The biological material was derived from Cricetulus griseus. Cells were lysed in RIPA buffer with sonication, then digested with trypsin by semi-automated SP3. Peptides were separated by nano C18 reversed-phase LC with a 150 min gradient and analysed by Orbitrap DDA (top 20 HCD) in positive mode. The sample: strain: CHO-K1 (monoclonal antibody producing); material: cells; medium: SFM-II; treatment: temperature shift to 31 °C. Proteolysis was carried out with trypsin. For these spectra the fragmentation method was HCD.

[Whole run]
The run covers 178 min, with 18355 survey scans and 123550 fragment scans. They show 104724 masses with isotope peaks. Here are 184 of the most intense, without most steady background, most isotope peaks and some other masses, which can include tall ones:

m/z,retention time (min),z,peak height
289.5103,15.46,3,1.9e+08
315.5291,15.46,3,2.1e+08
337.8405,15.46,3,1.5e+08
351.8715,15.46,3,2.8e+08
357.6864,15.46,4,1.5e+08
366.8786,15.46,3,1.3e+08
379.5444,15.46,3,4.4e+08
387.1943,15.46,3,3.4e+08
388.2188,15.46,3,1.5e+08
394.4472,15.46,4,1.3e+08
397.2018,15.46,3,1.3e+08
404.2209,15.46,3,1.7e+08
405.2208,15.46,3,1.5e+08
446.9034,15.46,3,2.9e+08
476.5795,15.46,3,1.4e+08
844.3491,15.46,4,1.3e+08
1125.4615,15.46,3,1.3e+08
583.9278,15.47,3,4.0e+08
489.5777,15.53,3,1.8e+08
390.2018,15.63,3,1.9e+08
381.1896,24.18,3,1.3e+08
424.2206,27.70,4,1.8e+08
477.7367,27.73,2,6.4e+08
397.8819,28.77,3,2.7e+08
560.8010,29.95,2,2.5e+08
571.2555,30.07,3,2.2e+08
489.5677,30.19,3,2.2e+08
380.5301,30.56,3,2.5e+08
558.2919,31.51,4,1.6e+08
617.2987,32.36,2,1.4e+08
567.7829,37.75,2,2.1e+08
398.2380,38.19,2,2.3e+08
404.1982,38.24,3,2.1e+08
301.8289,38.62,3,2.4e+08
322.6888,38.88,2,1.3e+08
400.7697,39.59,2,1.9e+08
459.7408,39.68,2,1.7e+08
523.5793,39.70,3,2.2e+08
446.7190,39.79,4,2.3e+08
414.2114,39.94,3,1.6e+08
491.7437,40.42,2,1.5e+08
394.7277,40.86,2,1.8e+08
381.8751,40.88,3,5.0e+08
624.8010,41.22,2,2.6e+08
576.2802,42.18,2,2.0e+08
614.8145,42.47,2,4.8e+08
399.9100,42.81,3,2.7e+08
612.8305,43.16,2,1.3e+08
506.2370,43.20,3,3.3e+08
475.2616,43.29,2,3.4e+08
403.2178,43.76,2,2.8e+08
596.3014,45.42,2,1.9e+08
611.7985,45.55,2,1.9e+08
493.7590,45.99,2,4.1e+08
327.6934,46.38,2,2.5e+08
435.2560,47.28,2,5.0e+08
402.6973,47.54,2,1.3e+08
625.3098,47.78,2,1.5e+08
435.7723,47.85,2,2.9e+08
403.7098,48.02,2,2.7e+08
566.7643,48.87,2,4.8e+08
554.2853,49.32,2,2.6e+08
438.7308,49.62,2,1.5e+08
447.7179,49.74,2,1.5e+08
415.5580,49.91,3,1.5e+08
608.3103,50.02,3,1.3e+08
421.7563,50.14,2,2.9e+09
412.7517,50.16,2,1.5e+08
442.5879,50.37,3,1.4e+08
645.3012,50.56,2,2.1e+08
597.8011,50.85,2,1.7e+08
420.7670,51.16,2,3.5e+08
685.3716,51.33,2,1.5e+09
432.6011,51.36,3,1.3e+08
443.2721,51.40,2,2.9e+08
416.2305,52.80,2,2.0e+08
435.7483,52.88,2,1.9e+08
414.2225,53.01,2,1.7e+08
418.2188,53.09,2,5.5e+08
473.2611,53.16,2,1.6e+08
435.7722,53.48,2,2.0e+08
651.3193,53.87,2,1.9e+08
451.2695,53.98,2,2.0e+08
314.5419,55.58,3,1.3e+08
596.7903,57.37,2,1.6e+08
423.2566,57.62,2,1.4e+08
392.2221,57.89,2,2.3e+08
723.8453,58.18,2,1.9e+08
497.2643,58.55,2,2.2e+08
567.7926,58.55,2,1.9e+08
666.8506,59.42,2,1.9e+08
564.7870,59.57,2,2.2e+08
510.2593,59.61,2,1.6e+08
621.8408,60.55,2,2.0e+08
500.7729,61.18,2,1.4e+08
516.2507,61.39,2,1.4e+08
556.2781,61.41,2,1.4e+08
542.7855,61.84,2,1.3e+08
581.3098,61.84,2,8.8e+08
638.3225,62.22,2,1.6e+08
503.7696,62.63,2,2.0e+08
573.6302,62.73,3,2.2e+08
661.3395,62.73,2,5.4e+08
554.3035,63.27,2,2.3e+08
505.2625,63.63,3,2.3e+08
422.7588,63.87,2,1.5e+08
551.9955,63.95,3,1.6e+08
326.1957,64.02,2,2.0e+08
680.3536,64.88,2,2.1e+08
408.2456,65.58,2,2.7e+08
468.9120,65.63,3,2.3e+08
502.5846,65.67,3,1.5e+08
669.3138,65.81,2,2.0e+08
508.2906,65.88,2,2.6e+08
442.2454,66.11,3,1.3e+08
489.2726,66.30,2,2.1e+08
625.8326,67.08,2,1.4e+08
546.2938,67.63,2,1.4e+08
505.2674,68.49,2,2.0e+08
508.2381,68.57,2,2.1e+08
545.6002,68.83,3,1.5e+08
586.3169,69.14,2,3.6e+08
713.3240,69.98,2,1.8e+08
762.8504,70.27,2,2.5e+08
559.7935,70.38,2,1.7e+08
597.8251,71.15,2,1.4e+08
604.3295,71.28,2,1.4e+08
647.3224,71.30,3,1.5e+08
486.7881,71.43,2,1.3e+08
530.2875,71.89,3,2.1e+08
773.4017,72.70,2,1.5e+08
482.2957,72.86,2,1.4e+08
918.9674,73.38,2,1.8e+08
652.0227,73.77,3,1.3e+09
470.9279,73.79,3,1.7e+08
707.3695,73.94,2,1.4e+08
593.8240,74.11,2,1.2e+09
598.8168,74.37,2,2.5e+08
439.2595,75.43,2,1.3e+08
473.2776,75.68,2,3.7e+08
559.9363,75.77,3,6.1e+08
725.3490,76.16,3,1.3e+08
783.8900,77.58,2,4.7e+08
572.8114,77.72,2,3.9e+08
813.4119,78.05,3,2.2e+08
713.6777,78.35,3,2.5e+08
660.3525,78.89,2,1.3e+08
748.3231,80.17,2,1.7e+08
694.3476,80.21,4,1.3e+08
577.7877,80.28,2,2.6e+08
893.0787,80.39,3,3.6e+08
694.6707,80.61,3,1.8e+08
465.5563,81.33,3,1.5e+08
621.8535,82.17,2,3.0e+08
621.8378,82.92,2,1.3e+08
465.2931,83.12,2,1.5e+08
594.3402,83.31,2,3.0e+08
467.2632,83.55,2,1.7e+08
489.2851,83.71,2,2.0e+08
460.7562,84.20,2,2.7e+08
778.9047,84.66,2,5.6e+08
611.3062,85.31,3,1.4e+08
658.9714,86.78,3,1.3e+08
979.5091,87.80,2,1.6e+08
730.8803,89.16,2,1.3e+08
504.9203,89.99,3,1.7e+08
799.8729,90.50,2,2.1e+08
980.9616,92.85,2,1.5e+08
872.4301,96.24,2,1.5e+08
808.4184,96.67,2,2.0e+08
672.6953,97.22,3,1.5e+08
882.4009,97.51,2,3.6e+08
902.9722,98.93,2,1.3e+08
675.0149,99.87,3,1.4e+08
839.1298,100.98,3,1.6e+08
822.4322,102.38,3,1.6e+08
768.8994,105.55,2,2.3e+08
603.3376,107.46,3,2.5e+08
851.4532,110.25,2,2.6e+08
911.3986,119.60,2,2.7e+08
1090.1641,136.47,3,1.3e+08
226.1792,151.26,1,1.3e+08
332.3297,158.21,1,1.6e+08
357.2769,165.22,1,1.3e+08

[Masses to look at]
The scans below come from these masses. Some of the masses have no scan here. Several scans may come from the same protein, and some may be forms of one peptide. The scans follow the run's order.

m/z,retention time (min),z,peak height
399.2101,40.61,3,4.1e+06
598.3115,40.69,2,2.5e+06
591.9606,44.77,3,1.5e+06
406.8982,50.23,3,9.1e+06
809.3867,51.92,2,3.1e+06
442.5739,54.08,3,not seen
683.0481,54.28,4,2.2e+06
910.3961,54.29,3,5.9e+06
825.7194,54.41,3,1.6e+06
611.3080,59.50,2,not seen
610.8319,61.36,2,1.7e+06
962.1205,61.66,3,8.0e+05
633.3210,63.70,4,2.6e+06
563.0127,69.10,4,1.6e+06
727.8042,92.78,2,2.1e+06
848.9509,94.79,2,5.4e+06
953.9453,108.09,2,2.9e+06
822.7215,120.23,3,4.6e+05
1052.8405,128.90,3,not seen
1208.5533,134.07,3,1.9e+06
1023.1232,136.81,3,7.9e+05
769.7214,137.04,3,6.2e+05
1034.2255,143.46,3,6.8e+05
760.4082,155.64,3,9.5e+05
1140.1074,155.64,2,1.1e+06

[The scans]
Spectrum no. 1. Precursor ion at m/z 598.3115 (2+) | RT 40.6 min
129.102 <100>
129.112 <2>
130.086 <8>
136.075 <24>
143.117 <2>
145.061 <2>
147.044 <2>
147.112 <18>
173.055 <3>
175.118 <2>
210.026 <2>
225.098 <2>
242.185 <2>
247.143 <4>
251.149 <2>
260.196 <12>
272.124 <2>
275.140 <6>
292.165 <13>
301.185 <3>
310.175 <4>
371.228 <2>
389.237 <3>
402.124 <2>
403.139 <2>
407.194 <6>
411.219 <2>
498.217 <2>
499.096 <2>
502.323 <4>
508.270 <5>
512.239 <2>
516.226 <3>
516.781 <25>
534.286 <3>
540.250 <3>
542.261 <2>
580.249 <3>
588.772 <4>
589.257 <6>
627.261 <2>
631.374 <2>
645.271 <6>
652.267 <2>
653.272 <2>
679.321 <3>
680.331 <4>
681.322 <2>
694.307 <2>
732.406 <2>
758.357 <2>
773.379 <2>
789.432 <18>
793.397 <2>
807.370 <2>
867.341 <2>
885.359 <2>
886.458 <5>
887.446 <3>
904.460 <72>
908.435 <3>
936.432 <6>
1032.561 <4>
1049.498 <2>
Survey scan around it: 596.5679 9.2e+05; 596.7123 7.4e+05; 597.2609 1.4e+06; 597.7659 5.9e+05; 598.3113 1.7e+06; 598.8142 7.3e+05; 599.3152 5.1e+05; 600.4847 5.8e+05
Assigned peaks: 129.102 is y1-H2O | 130.086 is y1-NH3 | 136.075 is imm. Y | 147.112 is y1 | 242.185 is y2-H2O | 260.196 is y2 | 275.140 is b2-NH3 | 292.165 is b2 | 371.228 is y3-H2O | 389.237 is y3 | 407.194 is b3 | 502.323 is y4 | 508.270 is y9-NH3++ | 516.781 is y9++ | 631.374 is y5 | 694.307 is b6 | 732.406 is y6 | 789.432 is y7 | 886.458 is y8-H2O | 887.446 is y8-NH3 | 904.460 is y8 | 908.435 is a8 | 936.432 is b8 | 1032.561 is y9 | 1049.498 is b9
Possible peptides:
- YKDGTELELK	confident, 99%
Likely co-fragmented peptide: DGNDLHMTYK, charge 2, m/z 597.26; its peaks: 173.055 is b2 | 310.175 is y2 | 402.124 is b4 | 542.261 is y4 | 652.267 is b6 | 679.321 is y5

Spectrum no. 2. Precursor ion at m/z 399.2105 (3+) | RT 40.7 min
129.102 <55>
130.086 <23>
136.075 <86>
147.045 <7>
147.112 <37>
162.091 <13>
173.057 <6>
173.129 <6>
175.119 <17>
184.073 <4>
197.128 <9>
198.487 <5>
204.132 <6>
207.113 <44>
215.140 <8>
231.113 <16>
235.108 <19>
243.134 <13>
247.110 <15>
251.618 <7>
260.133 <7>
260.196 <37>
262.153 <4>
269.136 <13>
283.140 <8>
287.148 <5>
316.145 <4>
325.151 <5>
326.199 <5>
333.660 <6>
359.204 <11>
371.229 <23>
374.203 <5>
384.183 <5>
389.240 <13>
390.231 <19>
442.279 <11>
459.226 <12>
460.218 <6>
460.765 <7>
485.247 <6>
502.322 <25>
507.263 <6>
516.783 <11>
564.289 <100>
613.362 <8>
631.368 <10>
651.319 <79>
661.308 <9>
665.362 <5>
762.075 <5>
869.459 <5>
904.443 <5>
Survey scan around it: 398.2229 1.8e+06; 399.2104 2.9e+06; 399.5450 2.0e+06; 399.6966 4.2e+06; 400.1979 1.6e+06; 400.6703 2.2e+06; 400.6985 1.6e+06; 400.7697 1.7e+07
Same neutral mass as scan 1, in a different charge state and at about the same time. Recurring here: that scan's y1, y2, y3, y4, y5 and y9++.
Assigned peaks: 129.102 is y1-H2O | 130.086 is y1-NH3 | 136.075 is imm. Y | 147.112 is y1 | 260.196 is y2 | 283.140 is b5++ | 371.229 is y3-H2O | 389.240 is y3 | 502.322 is y4 | 516.783 is y9++ | 613.362 is y5-H2O | 631.368 is y5
Possible peptides:
- YKDGTELELK	confident, 99%

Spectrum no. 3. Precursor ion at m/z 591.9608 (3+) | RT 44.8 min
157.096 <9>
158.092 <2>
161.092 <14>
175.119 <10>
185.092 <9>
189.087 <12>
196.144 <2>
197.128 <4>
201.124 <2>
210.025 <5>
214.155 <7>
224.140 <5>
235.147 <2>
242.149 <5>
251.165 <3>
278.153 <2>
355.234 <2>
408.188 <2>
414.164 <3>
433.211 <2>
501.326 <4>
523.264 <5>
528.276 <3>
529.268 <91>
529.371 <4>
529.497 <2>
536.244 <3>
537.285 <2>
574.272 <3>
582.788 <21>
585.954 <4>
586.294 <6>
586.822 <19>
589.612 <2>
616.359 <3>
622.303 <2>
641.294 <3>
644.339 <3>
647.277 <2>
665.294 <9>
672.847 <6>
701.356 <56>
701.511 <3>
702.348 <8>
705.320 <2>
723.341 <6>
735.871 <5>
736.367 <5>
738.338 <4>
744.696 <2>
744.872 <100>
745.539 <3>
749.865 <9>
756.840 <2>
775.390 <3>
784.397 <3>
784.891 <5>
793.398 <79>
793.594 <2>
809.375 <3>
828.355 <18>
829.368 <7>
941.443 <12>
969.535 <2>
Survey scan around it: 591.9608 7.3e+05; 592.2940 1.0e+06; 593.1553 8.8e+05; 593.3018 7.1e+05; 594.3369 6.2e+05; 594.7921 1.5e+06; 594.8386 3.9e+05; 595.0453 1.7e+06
Assigned peaks: 157.096 is internal-PS-CO | 158.092 is y1-NH3 | 161.092 is a2 | 175.119 is y1 | 185.092 is internal-PS | 189.087 is b2 | 201.124 is internal-VT | 251.165 is y4++ | 414.164 is internal-PSGGD | 501.326 is y4 | 529.268 is y15+++ | 537.285 is y9++ | 585.954 is parent-H2O+++ | 586.822 is y10++ | 644.339 is y11++ | 672.847 is y12++ | 701.356 is y13++ | 735.871 is y14-H2O++ | 736.367 is y14-H2O++ isotope | 744.872 is y14++ | 784.397 is y15-H2O++ | 784.891 is y15-NH3++ | 793.398 is y15++ | 829.368 is b9
Possible peptides:
- STPSGGDVQVTEDAVRR	confident, 99%
Likely co-fragmented peptide: QLIYEQC[Carbamidomethyl]TK, charge 2, m/z 591.79; its peaks: 242.149 is b2 | 355.234 is b3 | 408.188 is y3 | 665.294 is y5 | 828.355 is y6 | 941.443 is y7

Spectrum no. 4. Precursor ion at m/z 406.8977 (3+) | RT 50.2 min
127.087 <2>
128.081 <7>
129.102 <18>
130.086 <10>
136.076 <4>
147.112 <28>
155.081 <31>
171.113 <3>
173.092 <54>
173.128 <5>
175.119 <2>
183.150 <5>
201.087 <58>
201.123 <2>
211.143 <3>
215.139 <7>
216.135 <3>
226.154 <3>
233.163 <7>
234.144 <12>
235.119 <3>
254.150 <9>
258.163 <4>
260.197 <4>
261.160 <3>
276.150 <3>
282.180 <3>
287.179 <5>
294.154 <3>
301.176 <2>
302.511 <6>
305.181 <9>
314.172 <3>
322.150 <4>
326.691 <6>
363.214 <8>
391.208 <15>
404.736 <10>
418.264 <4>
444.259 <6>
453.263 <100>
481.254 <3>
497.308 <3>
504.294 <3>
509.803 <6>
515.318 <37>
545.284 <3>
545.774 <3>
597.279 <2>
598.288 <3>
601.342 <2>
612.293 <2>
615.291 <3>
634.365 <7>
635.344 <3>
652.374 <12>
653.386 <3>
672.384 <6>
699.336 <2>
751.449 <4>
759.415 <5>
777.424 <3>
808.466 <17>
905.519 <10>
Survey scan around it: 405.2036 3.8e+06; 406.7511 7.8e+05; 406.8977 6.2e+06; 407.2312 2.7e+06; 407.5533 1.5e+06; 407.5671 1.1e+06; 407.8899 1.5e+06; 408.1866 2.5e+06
Assigned peaks: 127.087 is internal-PG-CO | 129.102 is y1-H2O | 130.086 is y1-NH3 | 147.112 is y1 | 155.081 is internal-PG | 173.092 is a2 | 183.150 is internal-LP-CO | 201.087 is b2 | 201.123 is y4-NH3++ | 211.143 is internal-LP | 216.135 is y2-H2O | 234.144 is y2 | 235.119 is internal-HP | 254.150 is internal-PGV | 258.163 is y5++ | 282.180 is internal-PLA | 294.154 is internal-GVH | 302.511 is y9+++ | 305.181 is y3 | 314.172 is b3 | 326.691 is y6++ | 391.208 is internal-PGVH | 404.736 is y8++ | 418.264 is y4 | 444.259 is y9-H2O++ | 453.263 is y9++ | 497.308 is y5-H2O | 509.803 is y10++ | 515.318 is y5 | 601.342 is internal-PGVHPL | 634.365 is y6-H2O | 635.344 is y6-NH3 | 652.374 is y6 | 751.449 is y7 | 808.466 is y8 | 905.519 is y9
Possible peptides:
- AELPGVHPLASK	confident, 99%

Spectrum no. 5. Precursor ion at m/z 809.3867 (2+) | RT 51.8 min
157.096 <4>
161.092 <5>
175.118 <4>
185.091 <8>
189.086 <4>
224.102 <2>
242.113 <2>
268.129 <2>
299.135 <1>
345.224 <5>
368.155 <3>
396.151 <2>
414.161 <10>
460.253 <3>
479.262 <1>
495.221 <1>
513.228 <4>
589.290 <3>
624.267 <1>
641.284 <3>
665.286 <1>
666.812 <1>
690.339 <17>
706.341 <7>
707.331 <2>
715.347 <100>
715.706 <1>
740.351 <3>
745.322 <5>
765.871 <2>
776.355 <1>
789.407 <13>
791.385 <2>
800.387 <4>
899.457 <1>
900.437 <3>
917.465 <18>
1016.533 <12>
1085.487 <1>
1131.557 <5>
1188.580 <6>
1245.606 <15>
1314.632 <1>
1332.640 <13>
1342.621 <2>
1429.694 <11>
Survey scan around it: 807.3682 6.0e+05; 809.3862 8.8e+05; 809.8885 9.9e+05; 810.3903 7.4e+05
Relative to scan 3, the neutral mass is about 156.10 Da lighter. Shared peaks include scan 3's b2 and y1. Moved by the same mass, divided by the ion's charge: that scan's y4 to 345.224 (y3 here), y15++ to 715.347 (y14++ here).
Assigned peaks: 157.096 is internal-PS-CO | 161.092 is a2 | 175.118 is y1 | 185.091 is internal-PS | 189.086 is b2 | 224.102 is internal-PSG-H2O | 242.113 is internal-PSG | 268.129 is b3-H2O | 299.135 is internal-PSGG | 345.224 is y3 | 414.161 is internal-PSGGD | 460.253 is y4 | 513.228 is internal-PSGGDV | 589.290 is y5 | 690.339 is y6 | 706.341 is y14-H2O++ | 715.347 is y14++ | 765.871 is y15++ | 789.407 is y7 | 800.387 is parent-H2O++ | 899.457 is y8-H2O | 900.437 is y8-NH3 | 917.465 is y8 | 1016.533 is y9 | 1131.557 is y10 | 1188.580 is y11 | 1245.606 is y12 | 1314.632 is y13-H2O | 1332.640 is y13 | 1429.694 is y14
Possible peptides:
- STPSGGDVQVTEDAVR	confident, 99%

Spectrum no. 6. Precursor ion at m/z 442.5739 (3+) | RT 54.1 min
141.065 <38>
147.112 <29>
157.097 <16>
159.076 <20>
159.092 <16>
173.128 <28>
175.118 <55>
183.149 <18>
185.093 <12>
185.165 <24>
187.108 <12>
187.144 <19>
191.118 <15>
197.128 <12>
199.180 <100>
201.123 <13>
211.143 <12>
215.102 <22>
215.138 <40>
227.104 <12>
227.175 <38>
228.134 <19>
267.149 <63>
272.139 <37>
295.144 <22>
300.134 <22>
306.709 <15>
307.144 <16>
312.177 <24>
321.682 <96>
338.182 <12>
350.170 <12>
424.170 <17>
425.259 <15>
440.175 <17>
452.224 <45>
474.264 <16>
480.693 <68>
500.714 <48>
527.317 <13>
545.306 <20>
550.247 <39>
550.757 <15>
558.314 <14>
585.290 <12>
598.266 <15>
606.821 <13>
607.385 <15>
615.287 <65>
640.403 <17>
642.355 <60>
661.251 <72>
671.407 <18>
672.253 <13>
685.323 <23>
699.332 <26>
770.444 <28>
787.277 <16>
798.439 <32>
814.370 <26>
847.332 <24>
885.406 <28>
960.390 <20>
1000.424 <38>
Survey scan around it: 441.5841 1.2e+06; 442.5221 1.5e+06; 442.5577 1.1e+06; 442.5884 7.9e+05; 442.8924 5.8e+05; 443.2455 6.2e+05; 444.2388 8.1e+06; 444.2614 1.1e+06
Assigned peaks: 175.118 is y1 | 199.180 is a2 | 227.175 is b2 | 338.182 is y2 | 452.224 is y3 | 527.317 is b5 | 598.266 is y4-NH3 | 606.821 is y10++ | 615.287 is y4 | 640.403 is b6
Possible peptides:
- LLKGDLAYNYR	probable, 90%
Likely co-fragmented peptide: LLVDADNC[Carbamidomethyl]LHR, charge 3, m/z 442.56; its peaks: 312.177 is y2 | 425.259 is y3 | 585.290 is y4 | 699.332 is y5 | 1000.424 is y8

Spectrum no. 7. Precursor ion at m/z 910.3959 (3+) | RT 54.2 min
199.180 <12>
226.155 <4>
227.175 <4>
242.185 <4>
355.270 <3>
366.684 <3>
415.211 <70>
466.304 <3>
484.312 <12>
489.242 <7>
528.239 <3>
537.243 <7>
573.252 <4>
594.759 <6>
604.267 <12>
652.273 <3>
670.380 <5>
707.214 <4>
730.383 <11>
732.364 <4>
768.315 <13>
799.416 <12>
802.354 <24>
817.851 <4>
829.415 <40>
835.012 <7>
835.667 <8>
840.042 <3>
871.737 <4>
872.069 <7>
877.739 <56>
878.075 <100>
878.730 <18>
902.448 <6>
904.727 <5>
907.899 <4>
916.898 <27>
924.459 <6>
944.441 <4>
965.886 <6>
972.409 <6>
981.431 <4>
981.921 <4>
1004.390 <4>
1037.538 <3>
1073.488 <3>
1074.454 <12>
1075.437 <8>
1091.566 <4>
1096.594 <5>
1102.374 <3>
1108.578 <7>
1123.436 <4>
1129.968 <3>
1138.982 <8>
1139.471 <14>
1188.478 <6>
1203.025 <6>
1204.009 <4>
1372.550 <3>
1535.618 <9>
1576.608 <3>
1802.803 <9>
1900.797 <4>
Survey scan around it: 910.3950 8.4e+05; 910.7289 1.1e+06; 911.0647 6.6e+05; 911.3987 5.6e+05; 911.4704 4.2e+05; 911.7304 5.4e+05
Assigned peaks: 199.180 is a2 | 226.155 is internal-PK | 227.175 is b2 | 242.185 is internal-LK | 355.270 is b3 | 366.684 is y6++ | 415.211 is y7++ | 466.304 is b4-H2O | 484.312 is b4 | 489.242 is y4 | 528.239 is y9-H2O++ | 537.243 is y9++ | 594.759 is y10++ | 604.267 is y5 | 652.273 is y11++ | 670.380 is b6 | 732.364 is y6 | 768.315 is y13-H3PO4++ | 799.416 is b7 | 817.851 is y14-H3PO4++ | 829.415 is y7 | 835.012 is y21+++ | 877.739 is parent-H3PO4+++ | 878.075 is parent-H3PO4+++ isotope | 904.727 is parent-NH3+++ | 916.898 is y16-H3PO4++ | 944.441 is y8 | 965.886 is y16++ | 1073.488 is y9 | 1074.454 is y19-H3PO4++ | 1096.594 is b10 | 1123.436 is y19++ | 1138.982 is y20-H3PO4++ | 1203.025 is y21-H3PO4++ | 1372.550 is y12-H3PO4 | 1535.618 is y13-H3PO4 | 1802.803 is b16-H3PO4
Possible peptides:
- LLKEGEEPTVYS[Phospho]DDEDPKDENAR	confident, 99%

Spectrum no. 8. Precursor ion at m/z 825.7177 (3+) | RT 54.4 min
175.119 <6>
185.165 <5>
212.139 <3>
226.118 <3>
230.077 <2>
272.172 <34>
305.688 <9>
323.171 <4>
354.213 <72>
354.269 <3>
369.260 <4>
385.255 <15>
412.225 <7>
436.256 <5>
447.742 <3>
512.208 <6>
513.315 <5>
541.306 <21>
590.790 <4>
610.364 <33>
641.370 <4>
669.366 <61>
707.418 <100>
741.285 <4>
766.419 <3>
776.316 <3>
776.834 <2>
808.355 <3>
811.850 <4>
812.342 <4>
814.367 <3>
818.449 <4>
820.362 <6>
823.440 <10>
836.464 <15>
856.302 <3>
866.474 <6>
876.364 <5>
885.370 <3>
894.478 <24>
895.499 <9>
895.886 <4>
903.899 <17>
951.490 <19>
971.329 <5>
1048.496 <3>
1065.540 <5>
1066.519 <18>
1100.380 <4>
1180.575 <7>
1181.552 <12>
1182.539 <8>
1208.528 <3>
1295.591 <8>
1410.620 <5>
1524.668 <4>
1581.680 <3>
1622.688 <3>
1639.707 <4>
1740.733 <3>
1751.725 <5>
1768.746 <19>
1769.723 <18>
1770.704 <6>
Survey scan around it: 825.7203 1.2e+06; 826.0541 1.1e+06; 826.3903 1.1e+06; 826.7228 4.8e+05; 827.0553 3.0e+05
Assigned peaks: 175.119 is y1 | 185.165 is a2 | 226.118 is internal-QP | 230.077 is internal-ND | 272.172 is y2 | 305.688 is y5++ | 323.171 is internal-PPQ | 354.213 is y6++ | 369.260 is b3 | 385.255 is y3 | 412.225 is b8++ | 436.256 is internal-PPQL | 447.742 is b9++ | 512.208 is internal-PGAGND | 513.315 is y4 | 541.306 is b5 | 590.790 is b12++ | 610.364 is y5 | 641.370 is a6 | 669.366 is b6 | 707.418 is y6 | 766.419 is b7 | 811.850 is b16-NH3++ | 818.449 is y7-H2O | 820.362 is b16++ | 823.440 is b8 | 836.464 is y7 | 876.364 is b17-NH3++ | 894.478 is b9 | 903.899 is y17++ | 951.490 is b10 | 1048.496 is y9-H2O | 1065.540 is b11 | 1066.519 is y9 | 1180.575 is b12 | 1181.552 is y10 | 1295.591 is y11 | 1410.620 is y12 | 1524.668 is b15 | 1581.680 is y14 | 1622.688 is b16-NH3 | 1639.707 is b16 | 1740.733 is a17 | 1751.725 is b17-NH3 | 1768.746 is b17
Possible peptides:
- IVRGDQPGAGNDNDDDEPPQLPR	confident, 99%

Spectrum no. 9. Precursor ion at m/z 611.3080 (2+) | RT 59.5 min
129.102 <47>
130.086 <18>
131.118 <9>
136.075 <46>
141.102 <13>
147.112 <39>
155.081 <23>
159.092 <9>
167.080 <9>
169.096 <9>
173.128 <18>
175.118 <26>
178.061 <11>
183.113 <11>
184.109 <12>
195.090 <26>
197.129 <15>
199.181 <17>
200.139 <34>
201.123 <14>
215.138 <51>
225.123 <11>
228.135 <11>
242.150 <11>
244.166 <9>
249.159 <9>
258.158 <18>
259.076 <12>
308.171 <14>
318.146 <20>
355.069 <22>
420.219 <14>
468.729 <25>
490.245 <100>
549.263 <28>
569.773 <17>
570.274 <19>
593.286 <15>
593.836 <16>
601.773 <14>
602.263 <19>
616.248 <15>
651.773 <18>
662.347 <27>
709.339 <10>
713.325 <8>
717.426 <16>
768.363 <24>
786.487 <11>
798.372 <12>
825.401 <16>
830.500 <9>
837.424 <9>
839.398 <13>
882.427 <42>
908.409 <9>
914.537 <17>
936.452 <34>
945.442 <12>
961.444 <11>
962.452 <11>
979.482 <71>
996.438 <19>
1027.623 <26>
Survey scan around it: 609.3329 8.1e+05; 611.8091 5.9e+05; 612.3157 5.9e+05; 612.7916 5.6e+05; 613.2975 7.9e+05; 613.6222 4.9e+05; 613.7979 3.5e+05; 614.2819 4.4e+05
Assigned peaks: 136.075 is imm. Y | 175.118 is y1 | 215.138 is a2 | 225.123 is b2-H2O | 318.146 is internal-PGY | 420.219 is y4 | 490.245 is y9++ | 549.263 is y5 | 662.347 is y6 | 825.401 is y7 | 882.427 is y8 | 962.452 is y9-NH3 | 979.482 is y9
Possible peptides:
- EIPGYIETGSR	confident, 99%

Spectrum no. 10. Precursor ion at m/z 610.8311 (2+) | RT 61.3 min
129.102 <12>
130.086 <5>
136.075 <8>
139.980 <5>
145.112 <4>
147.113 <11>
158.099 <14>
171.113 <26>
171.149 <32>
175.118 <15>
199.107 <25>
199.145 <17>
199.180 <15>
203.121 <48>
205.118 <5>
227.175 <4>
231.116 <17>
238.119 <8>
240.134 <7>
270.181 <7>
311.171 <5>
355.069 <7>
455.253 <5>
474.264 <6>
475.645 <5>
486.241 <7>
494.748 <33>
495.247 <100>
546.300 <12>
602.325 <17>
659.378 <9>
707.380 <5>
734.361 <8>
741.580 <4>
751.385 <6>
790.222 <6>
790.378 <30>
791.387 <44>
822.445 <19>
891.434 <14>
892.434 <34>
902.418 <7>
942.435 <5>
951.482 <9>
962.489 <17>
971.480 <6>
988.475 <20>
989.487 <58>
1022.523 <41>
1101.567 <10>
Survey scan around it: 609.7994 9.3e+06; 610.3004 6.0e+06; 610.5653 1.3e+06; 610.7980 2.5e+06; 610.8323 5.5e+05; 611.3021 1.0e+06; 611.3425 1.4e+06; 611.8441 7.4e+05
Assigned peaks: 136.075 is imm. Y | 171.149 is a2 | 175.118 is y1 | 199.145 is b2 | 270.181 is b3 | 546.300 is y5 | 602.325 is parent-NH3++ | 659.378 is y6 | 822.445 is y7 | 951.482 is y8 | 1022.523 is y9
Possible peptides:
- VVAEYLNGTVR	confident, 99%

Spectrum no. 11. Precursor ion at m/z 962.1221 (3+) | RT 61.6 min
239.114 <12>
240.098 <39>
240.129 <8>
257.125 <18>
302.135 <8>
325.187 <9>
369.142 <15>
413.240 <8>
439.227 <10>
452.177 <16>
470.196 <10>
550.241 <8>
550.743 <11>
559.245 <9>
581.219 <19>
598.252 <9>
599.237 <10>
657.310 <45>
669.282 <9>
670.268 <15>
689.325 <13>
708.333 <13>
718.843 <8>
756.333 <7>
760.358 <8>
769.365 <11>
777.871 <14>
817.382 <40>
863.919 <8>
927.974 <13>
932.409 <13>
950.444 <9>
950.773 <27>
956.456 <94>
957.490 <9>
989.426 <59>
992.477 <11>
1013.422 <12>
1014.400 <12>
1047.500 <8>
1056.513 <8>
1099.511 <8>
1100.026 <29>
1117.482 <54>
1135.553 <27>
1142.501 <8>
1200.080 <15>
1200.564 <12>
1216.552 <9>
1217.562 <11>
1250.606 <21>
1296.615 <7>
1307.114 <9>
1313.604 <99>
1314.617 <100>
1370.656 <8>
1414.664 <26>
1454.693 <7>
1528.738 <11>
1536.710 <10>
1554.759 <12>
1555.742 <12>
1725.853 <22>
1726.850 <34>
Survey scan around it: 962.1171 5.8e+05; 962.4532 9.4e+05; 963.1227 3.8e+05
Assigned peaks: 239.114 is b2-H2O | 240.098 is b2-NH3 | 257.125 is b2 | 302.135 is internal-TEA | 325.187 is internal-PVQ | 369.142 is b3-NH3 | 413.240 is internal-PTLT | 439.227 is y3 | 550.241 is y10-H2O++ | 550.743 is y10-NH3++ | 559.245 is y10++ | 598.252 is b5-H2O | 599.237 is b5-NH3 | 657.310 is y12++ | 669.282 is b6-H2O | 670.268 is b6-NH3 | 689.325 is y5 | 760.358 is y6 | 777.871 is b14-NH3++ | 817.382 is y7 | 932.409 is y8 | 956.456 is parent-NH3+++ | 989.426 is y9 | 1013.422 is b9-H2O | 1014.400 is b9-NH3 | 1047.500 is y19-NH3++ | 1117.482 is y10 | 1142.501 is b10-NH3 | 1216.552 is y11 | 1217.562 is y11 isotope | 1313.604 is y12 | 1314.617 is y24++ | 1414.664 is y13 | 1725.853 is y16 | 1726.850 is y16 isotope
Possible peptides:
- QQETEASQEKPTLTPVQGDGASYYTR	probable, 90%

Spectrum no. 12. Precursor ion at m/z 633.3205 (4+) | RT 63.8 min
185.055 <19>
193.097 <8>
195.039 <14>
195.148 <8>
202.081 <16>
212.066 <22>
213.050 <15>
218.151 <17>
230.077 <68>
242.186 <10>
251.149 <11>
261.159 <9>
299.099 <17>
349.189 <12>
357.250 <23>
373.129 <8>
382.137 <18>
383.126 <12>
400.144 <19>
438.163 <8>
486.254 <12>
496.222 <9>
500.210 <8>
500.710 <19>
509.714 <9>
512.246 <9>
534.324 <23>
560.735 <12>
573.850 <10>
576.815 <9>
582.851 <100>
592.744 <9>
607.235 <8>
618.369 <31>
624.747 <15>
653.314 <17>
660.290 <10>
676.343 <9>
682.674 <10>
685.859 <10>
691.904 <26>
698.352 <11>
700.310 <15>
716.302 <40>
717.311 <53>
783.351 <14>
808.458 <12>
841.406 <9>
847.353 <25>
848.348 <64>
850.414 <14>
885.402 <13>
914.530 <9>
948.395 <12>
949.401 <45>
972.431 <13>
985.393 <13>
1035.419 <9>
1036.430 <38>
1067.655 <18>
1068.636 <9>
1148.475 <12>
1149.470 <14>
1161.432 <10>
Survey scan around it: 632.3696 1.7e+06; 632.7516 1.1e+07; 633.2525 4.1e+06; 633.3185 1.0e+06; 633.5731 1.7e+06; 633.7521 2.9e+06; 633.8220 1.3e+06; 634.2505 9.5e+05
Assigned peaks: 242.186 is b2 | 357.250 is y3 | 486.254 is b4 | 534.324 is y9++ | 573.850 is y10-H2O++ | 582.851 is y10++ | 618.369 is y11++ | 691.904 is y12++ | 1067.655 is y9 | 1148.475 is b10
Possible peptides:
- IKDEPDDDGYFAPPKEDIKPLK	probable, 90%
Likely co-fragmented peptide: DNSTMGYM[Oxidation]MAK, charge 2, m/z 632.75; its peaks: 218.151 is y2 | 230.077 is b2 | 349.189 is y3 | 496.222 is y4 | 847.353 is y7 | 948.395 is y8 | 1149.470 is y10

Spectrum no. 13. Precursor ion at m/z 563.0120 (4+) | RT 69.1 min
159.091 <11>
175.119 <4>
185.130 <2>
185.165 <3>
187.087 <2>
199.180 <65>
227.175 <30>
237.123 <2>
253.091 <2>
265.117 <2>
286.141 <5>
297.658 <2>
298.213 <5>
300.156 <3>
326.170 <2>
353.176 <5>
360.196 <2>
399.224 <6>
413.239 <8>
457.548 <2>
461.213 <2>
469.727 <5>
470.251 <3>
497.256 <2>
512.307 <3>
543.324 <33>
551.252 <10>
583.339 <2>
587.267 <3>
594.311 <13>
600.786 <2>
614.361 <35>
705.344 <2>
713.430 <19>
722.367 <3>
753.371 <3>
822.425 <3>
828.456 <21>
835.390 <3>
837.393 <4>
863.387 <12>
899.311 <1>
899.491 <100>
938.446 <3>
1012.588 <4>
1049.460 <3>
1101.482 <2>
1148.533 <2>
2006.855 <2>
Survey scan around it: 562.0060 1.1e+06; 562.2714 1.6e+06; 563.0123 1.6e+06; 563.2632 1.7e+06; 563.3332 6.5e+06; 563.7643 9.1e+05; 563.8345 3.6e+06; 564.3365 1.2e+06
Assigned peaks: 159.091 is imm. W | 175.119 is y1 | 297.658 is y5++ | 353.176 is y6-NH3++ | 360.196 is y3 | 461.213 is y8-NH3++ | 469.727 is y8++ | 497.256 is y4 | 551.252 is y9++ | 587.267 is b5 | 594.311 is y5 | 600.786 is y10++ | 705.344 is y6-NH3 | 722.367 is y6 | 835.390 is a7 | 837.393 is y7 | 863.387 is b7 | 938.446 is y8 | 1049.460 is b8 | 1148.533 is b9
Possible peptides:
- VSREDFEWVYTDQPHANR	confident, 99%
Likely co-fragmented peptide: LIADVAPSAIR, charge 2, m/z 563.33; its peaks: 227.175 is b2 | 298.213 is b3 | 413.239 is b4 | 512.307 is b5 | 543.324 is y5 | 583.339 is b6 | 614.361 is y6 | 713.430 is y7 | 828.456 is y8 | 899.491 is y9

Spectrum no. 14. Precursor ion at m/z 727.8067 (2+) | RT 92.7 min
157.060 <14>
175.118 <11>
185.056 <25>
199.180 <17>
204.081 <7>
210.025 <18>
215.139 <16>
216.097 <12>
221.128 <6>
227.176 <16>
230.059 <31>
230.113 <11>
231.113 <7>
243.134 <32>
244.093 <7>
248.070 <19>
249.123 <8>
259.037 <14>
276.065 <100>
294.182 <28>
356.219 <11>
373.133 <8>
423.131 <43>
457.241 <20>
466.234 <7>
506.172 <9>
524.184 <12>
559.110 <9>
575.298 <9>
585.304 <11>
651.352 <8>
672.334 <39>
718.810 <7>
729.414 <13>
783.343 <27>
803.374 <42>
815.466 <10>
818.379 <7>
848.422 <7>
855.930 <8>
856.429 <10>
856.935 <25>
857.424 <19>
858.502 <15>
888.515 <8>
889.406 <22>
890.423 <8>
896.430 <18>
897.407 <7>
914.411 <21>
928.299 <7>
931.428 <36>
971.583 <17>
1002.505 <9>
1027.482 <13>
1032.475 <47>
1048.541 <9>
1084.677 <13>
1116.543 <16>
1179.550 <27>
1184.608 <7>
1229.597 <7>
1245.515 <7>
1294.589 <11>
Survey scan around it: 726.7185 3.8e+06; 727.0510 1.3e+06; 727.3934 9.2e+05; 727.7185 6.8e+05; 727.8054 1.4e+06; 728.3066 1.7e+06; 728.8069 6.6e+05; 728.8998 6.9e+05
Assigned peaks: 216.097 is internal-SQ | 221.128 is internal-FT-CO | 230.113 is internal-TQ | 231.113 is internal-FT-H2O | 248.070 is a2 | 249.123 is internal-FT | 276.065 is b2 | 294.182 is y2 | 423.131 is b3 | 457.241 is y3 | 506.172 is b4-H2O | 524.184 is b4 | 585.304 is y4 | 672.334 is y5 | 718.810 is parent-H2O++ | 803.374 is y6 | 914.411 is y7-NH3 | 931.428 is y7 | 1032.475 is y8 | 1179.550 is y9 | 1294.589 is y10
Possible peptides:
- C[Carbamidomethyl]DFTQMSQYFK	confident, 99%

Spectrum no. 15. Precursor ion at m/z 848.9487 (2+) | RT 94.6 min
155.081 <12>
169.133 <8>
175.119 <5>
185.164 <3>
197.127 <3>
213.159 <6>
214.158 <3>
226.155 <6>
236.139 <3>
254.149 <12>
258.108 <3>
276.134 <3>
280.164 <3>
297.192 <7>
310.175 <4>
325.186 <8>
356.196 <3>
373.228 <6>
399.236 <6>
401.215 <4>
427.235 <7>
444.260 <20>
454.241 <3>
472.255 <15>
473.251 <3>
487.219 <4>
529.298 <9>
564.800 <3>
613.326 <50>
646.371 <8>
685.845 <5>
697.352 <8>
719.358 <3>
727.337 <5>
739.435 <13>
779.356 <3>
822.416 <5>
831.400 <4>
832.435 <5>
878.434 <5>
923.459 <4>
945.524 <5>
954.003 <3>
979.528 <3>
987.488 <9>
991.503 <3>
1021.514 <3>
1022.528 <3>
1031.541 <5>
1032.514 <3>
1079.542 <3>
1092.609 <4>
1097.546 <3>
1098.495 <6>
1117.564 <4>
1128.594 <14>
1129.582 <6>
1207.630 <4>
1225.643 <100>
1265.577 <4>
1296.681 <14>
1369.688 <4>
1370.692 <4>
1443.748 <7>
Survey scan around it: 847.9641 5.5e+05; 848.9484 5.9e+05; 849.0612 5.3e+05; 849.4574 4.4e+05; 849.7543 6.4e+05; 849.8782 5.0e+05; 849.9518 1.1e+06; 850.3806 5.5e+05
Assigned peaks: 155.081 is b2 | 169.133 is internal-PV-CO | 197.127 is internal-PV | 226.155 is a3 | 236.139 is b3-H2O | 254.149 is b3 | 401.215 is b4 | 444.260 is a5 | 454.241 is b5-H2O | 472.255 is b5 | 487.219 is internal-PPYE | 529.298 is y5 | 564.800 is y10++ | 613.326 is y11++ | 697.352 is internal-PPYEPL | 739.435 is y7 | 1031.541 is y9 | 1128.594 is y10 | 1207.630 is y11-H2O | 1225.643 is y11 | 1296.681 is y12 | 1443.748 is y13
Possible peptides:
- GPVFAPPYEPLPEGVK	confident, 99%

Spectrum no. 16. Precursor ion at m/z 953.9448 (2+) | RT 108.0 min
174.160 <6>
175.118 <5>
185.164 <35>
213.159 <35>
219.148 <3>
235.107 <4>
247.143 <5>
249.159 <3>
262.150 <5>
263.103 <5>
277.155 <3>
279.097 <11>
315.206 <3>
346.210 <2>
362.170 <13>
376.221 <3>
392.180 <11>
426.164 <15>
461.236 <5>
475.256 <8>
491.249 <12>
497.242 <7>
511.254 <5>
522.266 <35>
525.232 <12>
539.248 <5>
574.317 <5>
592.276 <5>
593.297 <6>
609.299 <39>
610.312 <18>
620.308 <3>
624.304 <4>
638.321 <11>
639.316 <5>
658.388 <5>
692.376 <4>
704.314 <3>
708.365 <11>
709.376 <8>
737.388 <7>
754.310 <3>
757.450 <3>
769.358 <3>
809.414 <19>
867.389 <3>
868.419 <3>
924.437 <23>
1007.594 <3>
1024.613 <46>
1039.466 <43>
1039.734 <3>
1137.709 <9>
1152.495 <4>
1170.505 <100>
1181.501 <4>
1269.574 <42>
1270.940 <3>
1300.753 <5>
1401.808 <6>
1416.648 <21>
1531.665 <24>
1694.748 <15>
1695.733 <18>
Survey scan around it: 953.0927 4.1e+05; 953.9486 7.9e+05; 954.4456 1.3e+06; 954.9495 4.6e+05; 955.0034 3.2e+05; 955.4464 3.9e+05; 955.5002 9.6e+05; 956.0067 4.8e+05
Assigned peaks: 175.118 is y1 | 185.164 is a2 | 213.159 is b2 | 219.148 is internal-FV-CO | 235.107 is internal-DF-CO | 247.143 is internal-FV | 249.159 is internal-LY-CO | 262.150 is y2 | 263.103 is internal-DF | 277.155 is internal-LY | 279.097 is internal-YD | 362.170 is internal-DFV | 376.221 is b3 | 392.180 is internal-LYD | 426.164 is internal-YDF | 491.249 is b4 | 522.266 is y4 | 525.232 is internal-YDFV | 539.248 is internal-LYDF | 592.276 is y5-NH3 | 609.299 is y5 | 620.308 is b5-H2O | 638.321 is b5 | 708.365 is y6 | 737.388 is b6 | 809.414 is y7 | 868.419 is b7 | 924.437 is y8 | 1039.466 is y9 | 1152.495 is y10-H2O | 1170.505 is y10 | 1181.501 is b10-H2O | 1269.574 is y11 | 1416.648 is y12 | 1531.665 is y13 | 1694.748 is y14
Possible peptides:
- VLYDFVMDDTVSPYSR	confident, 99%

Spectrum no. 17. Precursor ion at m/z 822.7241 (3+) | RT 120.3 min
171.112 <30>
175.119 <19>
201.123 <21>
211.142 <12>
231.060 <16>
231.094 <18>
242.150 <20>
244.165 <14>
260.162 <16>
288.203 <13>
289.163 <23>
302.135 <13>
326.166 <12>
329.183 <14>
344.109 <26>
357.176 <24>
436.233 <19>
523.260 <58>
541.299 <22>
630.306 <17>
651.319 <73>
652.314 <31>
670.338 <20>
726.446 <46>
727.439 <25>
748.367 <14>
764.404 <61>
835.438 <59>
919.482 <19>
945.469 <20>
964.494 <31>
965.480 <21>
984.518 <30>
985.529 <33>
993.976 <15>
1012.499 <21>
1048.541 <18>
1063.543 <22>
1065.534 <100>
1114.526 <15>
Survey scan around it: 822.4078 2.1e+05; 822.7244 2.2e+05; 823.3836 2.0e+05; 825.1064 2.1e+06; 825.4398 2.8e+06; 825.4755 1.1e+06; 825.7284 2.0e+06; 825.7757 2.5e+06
Assigned peaks: 171.112 is b2 | 175.119 is y1 | 201.123 is internal-TV | 242.150 is b3 | 289.163 is y2 | 302.135 is internal-TEA | 326.166 is y5++ | 329.183 is a4 | 357.176 is b4 | 436.233 is y3 | 523.260 is y4 | 541.299 is b6 | 651.319 is y5 | 670.338 is b7 | 764.404 is y6 | 835.438 is y7 | 964.494 is y8 | 1065.534 is y9
Possible peptides:
- AVADALETGEEDTVTEALQSFNR	confident, 99%

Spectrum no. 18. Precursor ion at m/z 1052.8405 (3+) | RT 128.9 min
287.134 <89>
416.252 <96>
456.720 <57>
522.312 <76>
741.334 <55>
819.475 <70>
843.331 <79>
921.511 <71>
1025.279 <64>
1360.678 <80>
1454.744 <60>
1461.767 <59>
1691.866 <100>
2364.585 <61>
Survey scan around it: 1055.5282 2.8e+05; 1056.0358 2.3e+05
Assigned peaks: 287.134 is b3 | 522.312 is y4 | 819.475 is y7 | 1360.678 is y11 | 1691.866 is y14
Possible peptides:
- SQAFLEMASEEAAVTMVNYYTPVTPHLR isolated at M+1	possible, 60%

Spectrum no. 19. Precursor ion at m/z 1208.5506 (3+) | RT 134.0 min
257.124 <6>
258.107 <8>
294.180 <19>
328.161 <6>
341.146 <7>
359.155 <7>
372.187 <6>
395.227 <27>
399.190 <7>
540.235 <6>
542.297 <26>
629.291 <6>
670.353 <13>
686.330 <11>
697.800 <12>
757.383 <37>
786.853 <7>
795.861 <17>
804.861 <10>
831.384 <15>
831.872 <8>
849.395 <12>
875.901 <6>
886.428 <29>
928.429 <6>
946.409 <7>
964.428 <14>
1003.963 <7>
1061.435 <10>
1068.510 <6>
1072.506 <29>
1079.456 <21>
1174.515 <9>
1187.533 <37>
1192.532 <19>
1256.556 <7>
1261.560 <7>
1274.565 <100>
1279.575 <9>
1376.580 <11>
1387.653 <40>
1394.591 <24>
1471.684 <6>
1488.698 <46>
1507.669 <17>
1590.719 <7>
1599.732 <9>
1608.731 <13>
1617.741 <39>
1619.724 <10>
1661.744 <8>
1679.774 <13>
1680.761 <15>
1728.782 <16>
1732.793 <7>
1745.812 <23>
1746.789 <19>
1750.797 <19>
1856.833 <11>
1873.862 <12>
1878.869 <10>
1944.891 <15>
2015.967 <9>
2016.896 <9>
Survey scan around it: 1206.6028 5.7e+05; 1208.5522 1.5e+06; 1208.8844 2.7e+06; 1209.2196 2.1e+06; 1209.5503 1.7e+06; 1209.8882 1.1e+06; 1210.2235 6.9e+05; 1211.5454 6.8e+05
Assigned peaks: 257.124 is internal-QQ | 258.107 is internal-QE | 294.180 is y2 | 328.161 is internal-AQQ | 341.146 is internal-QET-H2O | 359.155 is internal-QET | 372.187 is internal-TAAQ | 395.227 is y3 | 540.235 is b9++ | 542.297 is y4 | 670.353 is y5 | 686.330 is b6 | 697.800 is b12++ | 757.383 is y6 | 795.861 is b14-H2O++ | 804.861 is b14++ | 831.384 is b7-H2O | 831.872 is b15-NH3++ | 849.395 is b7 | 875.901 is b16++ | 886.428 is y7 | 928.429 is y15-H2O++ | 946.409 is b8-H2O | 964.428 is b8 | 1003.963 is b18++ | 1061.435 is b9-H2O | 1072.506 is y8 | 1079.456 is b9 | 1174.515 is b10-H2O | 1187.533 is y9 | 1192.532 is b10 | 1256.556 is y10-H2O | 1261.560 is b11-H2O | 1274.565 is y10 | 1279.575 is b11 | 1376.580 is b12-H2O | 1387.653 is y11 | 1394.591 is b12 | 1471.684 is y12-NH3 | 1488.698 is y12 | 1507.669 is b13 | 1590.719 is b14-H2O | 1599.732 is y13-H2O | 1608.731 is b14 | 1617.741 is y13 | 1661.744 is b15-H2O | 1679.774 is b15 | 1728.782 is y14-NH3 | 1732.793 is b16-H2O | 1745.812 is y14 | 1750.797 is b16 | 1856.833 is y15-NH3 | 1873.862 is y15 | 1878.869 is b17 | 1944.891 is y16
Possible peptides:
- EALKDEYDDLSDLTAAQQETLSDWESQFTFK	confident, 99%

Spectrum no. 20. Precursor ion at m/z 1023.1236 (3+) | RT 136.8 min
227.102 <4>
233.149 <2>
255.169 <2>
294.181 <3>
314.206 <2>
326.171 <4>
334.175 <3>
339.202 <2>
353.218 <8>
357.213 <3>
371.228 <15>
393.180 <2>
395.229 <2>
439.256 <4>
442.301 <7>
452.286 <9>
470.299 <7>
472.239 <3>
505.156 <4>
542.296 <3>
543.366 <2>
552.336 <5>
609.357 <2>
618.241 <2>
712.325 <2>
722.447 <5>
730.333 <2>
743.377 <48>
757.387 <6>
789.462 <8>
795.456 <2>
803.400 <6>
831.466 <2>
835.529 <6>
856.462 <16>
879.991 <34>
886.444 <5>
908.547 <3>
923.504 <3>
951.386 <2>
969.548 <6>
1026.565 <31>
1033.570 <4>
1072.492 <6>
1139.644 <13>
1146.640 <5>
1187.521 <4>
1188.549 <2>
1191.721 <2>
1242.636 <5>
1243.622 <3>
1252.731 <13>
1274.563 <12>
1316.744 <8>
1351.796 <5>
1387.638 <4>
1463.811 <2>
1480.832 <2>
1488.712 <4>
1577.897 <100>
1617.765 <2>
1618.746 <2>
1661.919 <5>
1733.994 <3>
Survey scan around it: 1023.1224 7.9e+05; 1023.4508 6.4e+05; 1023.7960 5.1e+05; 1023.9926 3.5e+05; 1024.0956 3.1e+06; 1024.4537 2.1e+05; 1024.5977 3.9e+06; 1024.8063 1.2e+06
Against scan 19, the neutral mass is about 556.28 Da lighter. Recurring here: that scan's y6, y7, y8, y9, y10, y11, y12 and y13. Moved by the same mass: scan 19's b13 to 951.386 (b8 here).
Assigned peaks: 294.181 is y2 | 395.229 is y3 | 505.156 is b4-H2O | 542.296 is y4 | 618.241 is b5-H2O | 757.387 is y6 | 886.444 is y7 | 951.386 is b8 | 1072.492 is y8 | 1187.521 is y9 | 1274.563 is y10 | 1387.638 is y11 | 1488.712 is y12 | 1617.765 is y13
Possible peptides:
- EYDDLSDLTAAQQETLSDWESQFTFK	probable, 90%

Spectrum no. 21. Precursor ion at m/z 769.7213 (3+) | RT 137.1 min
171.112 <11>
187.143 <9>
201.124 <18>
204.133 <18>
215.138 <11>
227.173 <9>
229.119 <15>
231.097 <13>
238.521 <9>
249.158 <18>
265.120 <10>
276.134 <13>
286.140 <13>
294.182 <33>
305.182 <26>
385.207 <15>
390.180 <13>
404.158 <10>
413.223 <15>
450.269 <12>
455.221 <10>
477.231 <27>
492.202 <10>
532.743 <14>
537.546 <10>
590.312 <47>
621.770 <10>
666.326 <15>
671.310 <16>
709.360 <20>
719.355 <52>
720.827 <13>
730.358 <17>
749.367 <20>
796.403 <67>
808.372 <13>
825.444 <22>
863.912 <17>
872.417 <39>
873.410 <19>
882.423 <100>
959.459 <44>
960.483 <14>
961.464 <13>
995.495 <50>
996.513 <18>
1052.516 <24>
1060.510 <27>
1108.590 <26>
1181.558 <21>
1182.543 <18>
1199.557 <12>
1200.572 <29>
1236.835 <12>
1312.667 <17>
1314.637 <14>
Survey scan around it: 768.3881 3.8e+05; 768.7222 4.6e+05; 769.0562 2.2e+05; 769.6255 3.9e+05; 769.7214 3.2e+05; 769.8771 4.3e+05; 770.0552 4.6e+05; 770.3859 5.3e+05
Assigned peaks: 171.112 is internal-LG | 187.143 is internal-LT-CO | 201.124 is internal-LD-CO | 204.133 is y2 | 215.138 is internal-LT | 229.119 is internal-LD | 276.134 is b2 | 286.140 is internal-LDG | 305.182 is y3 | 390.180 is b3 | 477.231 is y5 | 590.312 is y6 | 666.326 is b5 | 719.355 is y7 | 749.367 is b6-H2O | 882.423 is y8 | 995.495 is b8 | 1052.516 is b9 | 1108.590 is y10 | 1181.558 is b10-H2O | 1182.543 is b10-NH3 | 1199.557 is b10 | 1312.667 is b11
Possible peptides:
- FQNYLTLDGFLLYELGDTGK	confident, 99%

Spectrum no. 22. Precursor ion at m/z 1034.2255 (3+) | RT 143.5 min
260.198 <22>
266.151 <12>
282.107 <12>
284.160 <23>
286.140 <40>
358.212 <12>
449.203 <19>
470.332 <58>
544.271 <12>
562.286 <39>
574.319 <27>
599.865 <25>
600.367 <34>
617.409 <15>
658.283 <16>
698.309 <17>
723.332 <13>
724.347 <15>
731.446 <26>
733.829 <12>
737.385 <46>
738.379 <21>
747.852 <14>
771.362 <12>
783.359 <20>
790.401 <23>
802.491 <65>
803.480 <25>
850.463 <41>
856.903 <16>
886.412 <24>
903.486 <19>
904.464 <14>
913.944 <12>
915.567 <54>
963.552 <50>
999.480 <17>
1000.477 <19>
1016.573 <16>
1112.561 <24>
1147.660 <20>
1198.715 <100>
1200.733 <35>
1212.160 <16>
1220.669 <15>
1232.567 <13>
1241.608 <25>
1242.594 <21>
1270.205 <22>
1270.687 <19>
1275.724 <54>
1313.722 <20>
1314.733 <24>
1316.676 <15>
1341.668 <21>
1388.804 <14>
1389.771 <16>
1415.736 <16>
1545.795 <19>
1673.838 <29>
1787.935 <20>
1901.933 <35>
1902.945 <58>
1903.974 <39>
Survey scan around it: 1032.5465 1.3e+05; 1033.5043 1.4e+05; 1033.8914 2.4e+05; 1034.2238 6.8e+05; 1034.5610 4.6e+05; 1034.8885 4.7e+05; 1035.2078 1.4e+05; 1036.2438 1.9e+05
Assigned peaks: 260.198 is y2 | 266.151 is internal-PSV-H2O | 284.160 is internal-PSV | 286.140 is b3 | 358.212 is internal-FPL | 449.203 is b4 | 470.332 is y4 | 544.271 is b5-H2O | 562.286 is b5 | 599.865 is y11++ | 600.367 is y5-NH3 | 617.409 is y5 | 731.446 is y6 | 790.401 is b7 | 802.491 is y7 | 903.486 is b8 | 915.567 is y8 | 1016.573 is b9 | 1198.715 is y11 | 1313.722 is y12 | 1314.733 is y12 isotope | 1316.676 is b11 | 1415.736 is b12 | 1673.838 is b14 | 1901.933 is b16 | 1902.945 is b16 isotope
Possible peptides:
- ADVYLVELLYHVEELDPSVLANFPLLK isolated at M+1	confident, 99%

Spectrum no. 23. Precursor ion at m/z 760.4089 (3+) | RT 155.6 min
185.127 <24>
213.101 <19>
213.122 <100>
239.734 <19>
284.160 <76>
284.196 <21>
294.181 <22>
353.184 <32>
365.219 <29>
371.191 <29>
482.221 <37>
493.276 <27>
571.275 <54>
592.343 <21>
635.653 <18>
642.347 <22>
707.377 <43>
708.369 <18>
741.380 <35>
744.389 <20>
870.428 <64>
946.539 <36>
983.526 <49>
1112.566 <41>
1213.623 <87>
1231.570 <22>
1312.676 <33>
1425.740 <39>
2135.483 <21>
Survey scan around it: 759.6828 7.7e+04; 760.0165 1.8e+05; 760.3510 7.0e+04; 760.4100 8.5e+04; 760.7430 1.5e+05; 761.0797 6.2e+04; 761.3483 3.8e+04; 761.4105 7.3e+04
Assigned peaks: 185.127 is a2 | 213.122 is b2 | 284.160 is b3 | 284.196 is internal-LGL | 294.181 is y2 | 353.184 is b4-H2O | 365.219 is y3 | 371.191 is b4 | 482.221 is b5-H2O | 493.276 is y4 | 571.275 is b6 | 592.343 is y5 | 707.377 is y6 | 741.380 is b8 | 870.428 is y7 | 983.526 is y8 | 1112.566 is y9 | 1213.623 is y10 | 1312.676 is y11 | 1425.740 is y12
Possible peptides:
- [Acetyl]-AVASEALGLLVTELYDVQAFK	confident, 99%

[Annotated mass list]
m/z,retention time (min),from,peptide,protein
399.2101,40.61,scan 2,YKDGTELELK,Lbr
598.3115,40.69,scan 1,YKDGTELELK,Lbr
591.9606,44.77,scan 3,STPSGGDVQVTEDAVRR,Gtf2f1
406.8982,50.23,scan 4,AELPGVHPLASK,Umps
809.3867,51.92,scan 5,STPSGGDVQVTEDAVR,Gtf2f1
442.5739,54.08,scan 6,LLKGDLAYNYR,Tmx3
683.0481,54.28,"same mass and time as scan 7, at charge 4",LLKEGEEPTVYS[Phospho]DDEDPKDENAR,Pgrmc1
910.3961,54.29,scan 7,LLKEGEEPTVYS[Phospho]DDEDPKDENAR,Pgrmc1
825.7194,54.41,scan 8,IVRGDQPGAGNDNDDDEPPQLPR,Pgrmc1
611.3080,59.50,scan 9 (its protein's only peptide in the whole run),EIPGYIETGSR,LOW QUALITY PROTEIN: MLV-related proviral Env polyprotein-like (A0A9J7JUX9) (rests on one peptide)
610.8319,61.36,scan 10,VVAEYLNGTVR,Mrpl43
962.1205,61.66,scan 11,QQETEASQEKPTLTPVQGDGASYYTR,Zc3h11a
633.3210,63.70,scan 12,IKDEPDDDGYFAPPKEDIKPLK,TOP1
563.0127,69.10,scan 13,VSREDFEWVYTDQPHANR,Degs1
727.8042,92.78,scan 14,C[Carbamidomethyl]DFTQMSQYFK,TOP1
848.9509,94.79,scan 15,GPVFAPPYEPLPEGVK,TOP1
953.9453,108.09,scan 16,VLYDFVMDDTVSPYSR,Degs1
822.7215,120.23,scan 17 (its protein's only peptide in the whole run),AVADALETGEEDTVTEALQSFNR,Ric8a (rests on one peptide)
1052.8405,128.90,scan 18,SQAFLEMASEEAAVTMVNYYTPVTPHLR isolated at M+1 (uncertain),"Ptbp3, if the peptide is right"
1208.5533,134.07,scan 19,EALKDEYDDLSDLTAAQQETLSDWESQFTFK,Pgrmc1
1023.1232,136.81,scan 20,EYDDLSDLTAAQQETLSDWESQFTFK,Pgrmc1
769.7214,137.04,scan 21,FQNYLTLDGFLLYELGDTGK,Tmx3
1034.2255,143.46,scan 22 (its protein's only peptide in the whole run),ADVYLVELLYHVEELDPSVLANFPLLK isolated at M+1,Glutathione S-transferase (A0A8C2QK40) (rests on one peptide)
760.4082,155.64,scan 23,[Acetyl]-AVASEALGLLVTELYDVQAFK,Umps
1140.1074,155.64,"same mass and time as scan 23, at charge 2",[Acetyl]-AVASEALGLLVTELYDVQAFK,Umps

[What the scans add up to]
- Scans 3 and 5: 2 peptides of Transcription initiation factor IIF subunit alpha (Gtf2f1, G3HCK7). These scans cover residues 436-452 of its 508 residues.
- Scans 4 and 23: 2 peptides of Uridine 5'-monophosphate synthase (Umps, G3GSP0). These scans cover residues 2-22 and 231-242 of its 480 residues.
- Scans 6 and 21: 2 peptides of Protein disulfide-isomerase TMX3 (Tmx3, A0A8C2MSL5). These scans cover residues 111-121 and 235-254 of its 460 residues.
- Scans 7, 8, 19 and 20: 4 peptides of Membrane-associated progesterone receptor component 1 (Pgrmc1, A0A3L7H5N7). These scans cover residues 45-67, 133-163 and 170-192 of its 195 residues.
- Scans 12, 14 and 15: 3 peptides of DNA topoisomerase 1 (TOP1, Q07050). These scans cover residues 118-139, 226-241 and 302-312 of its 767 residues.
- Scans 13 and 16: 2 peptides of Sphingolipid delta(4)-desaturase DES1 (Degs1, A0A3L7HKN4). These scans cover residues 5-22 and 296-311 of its 323 residues.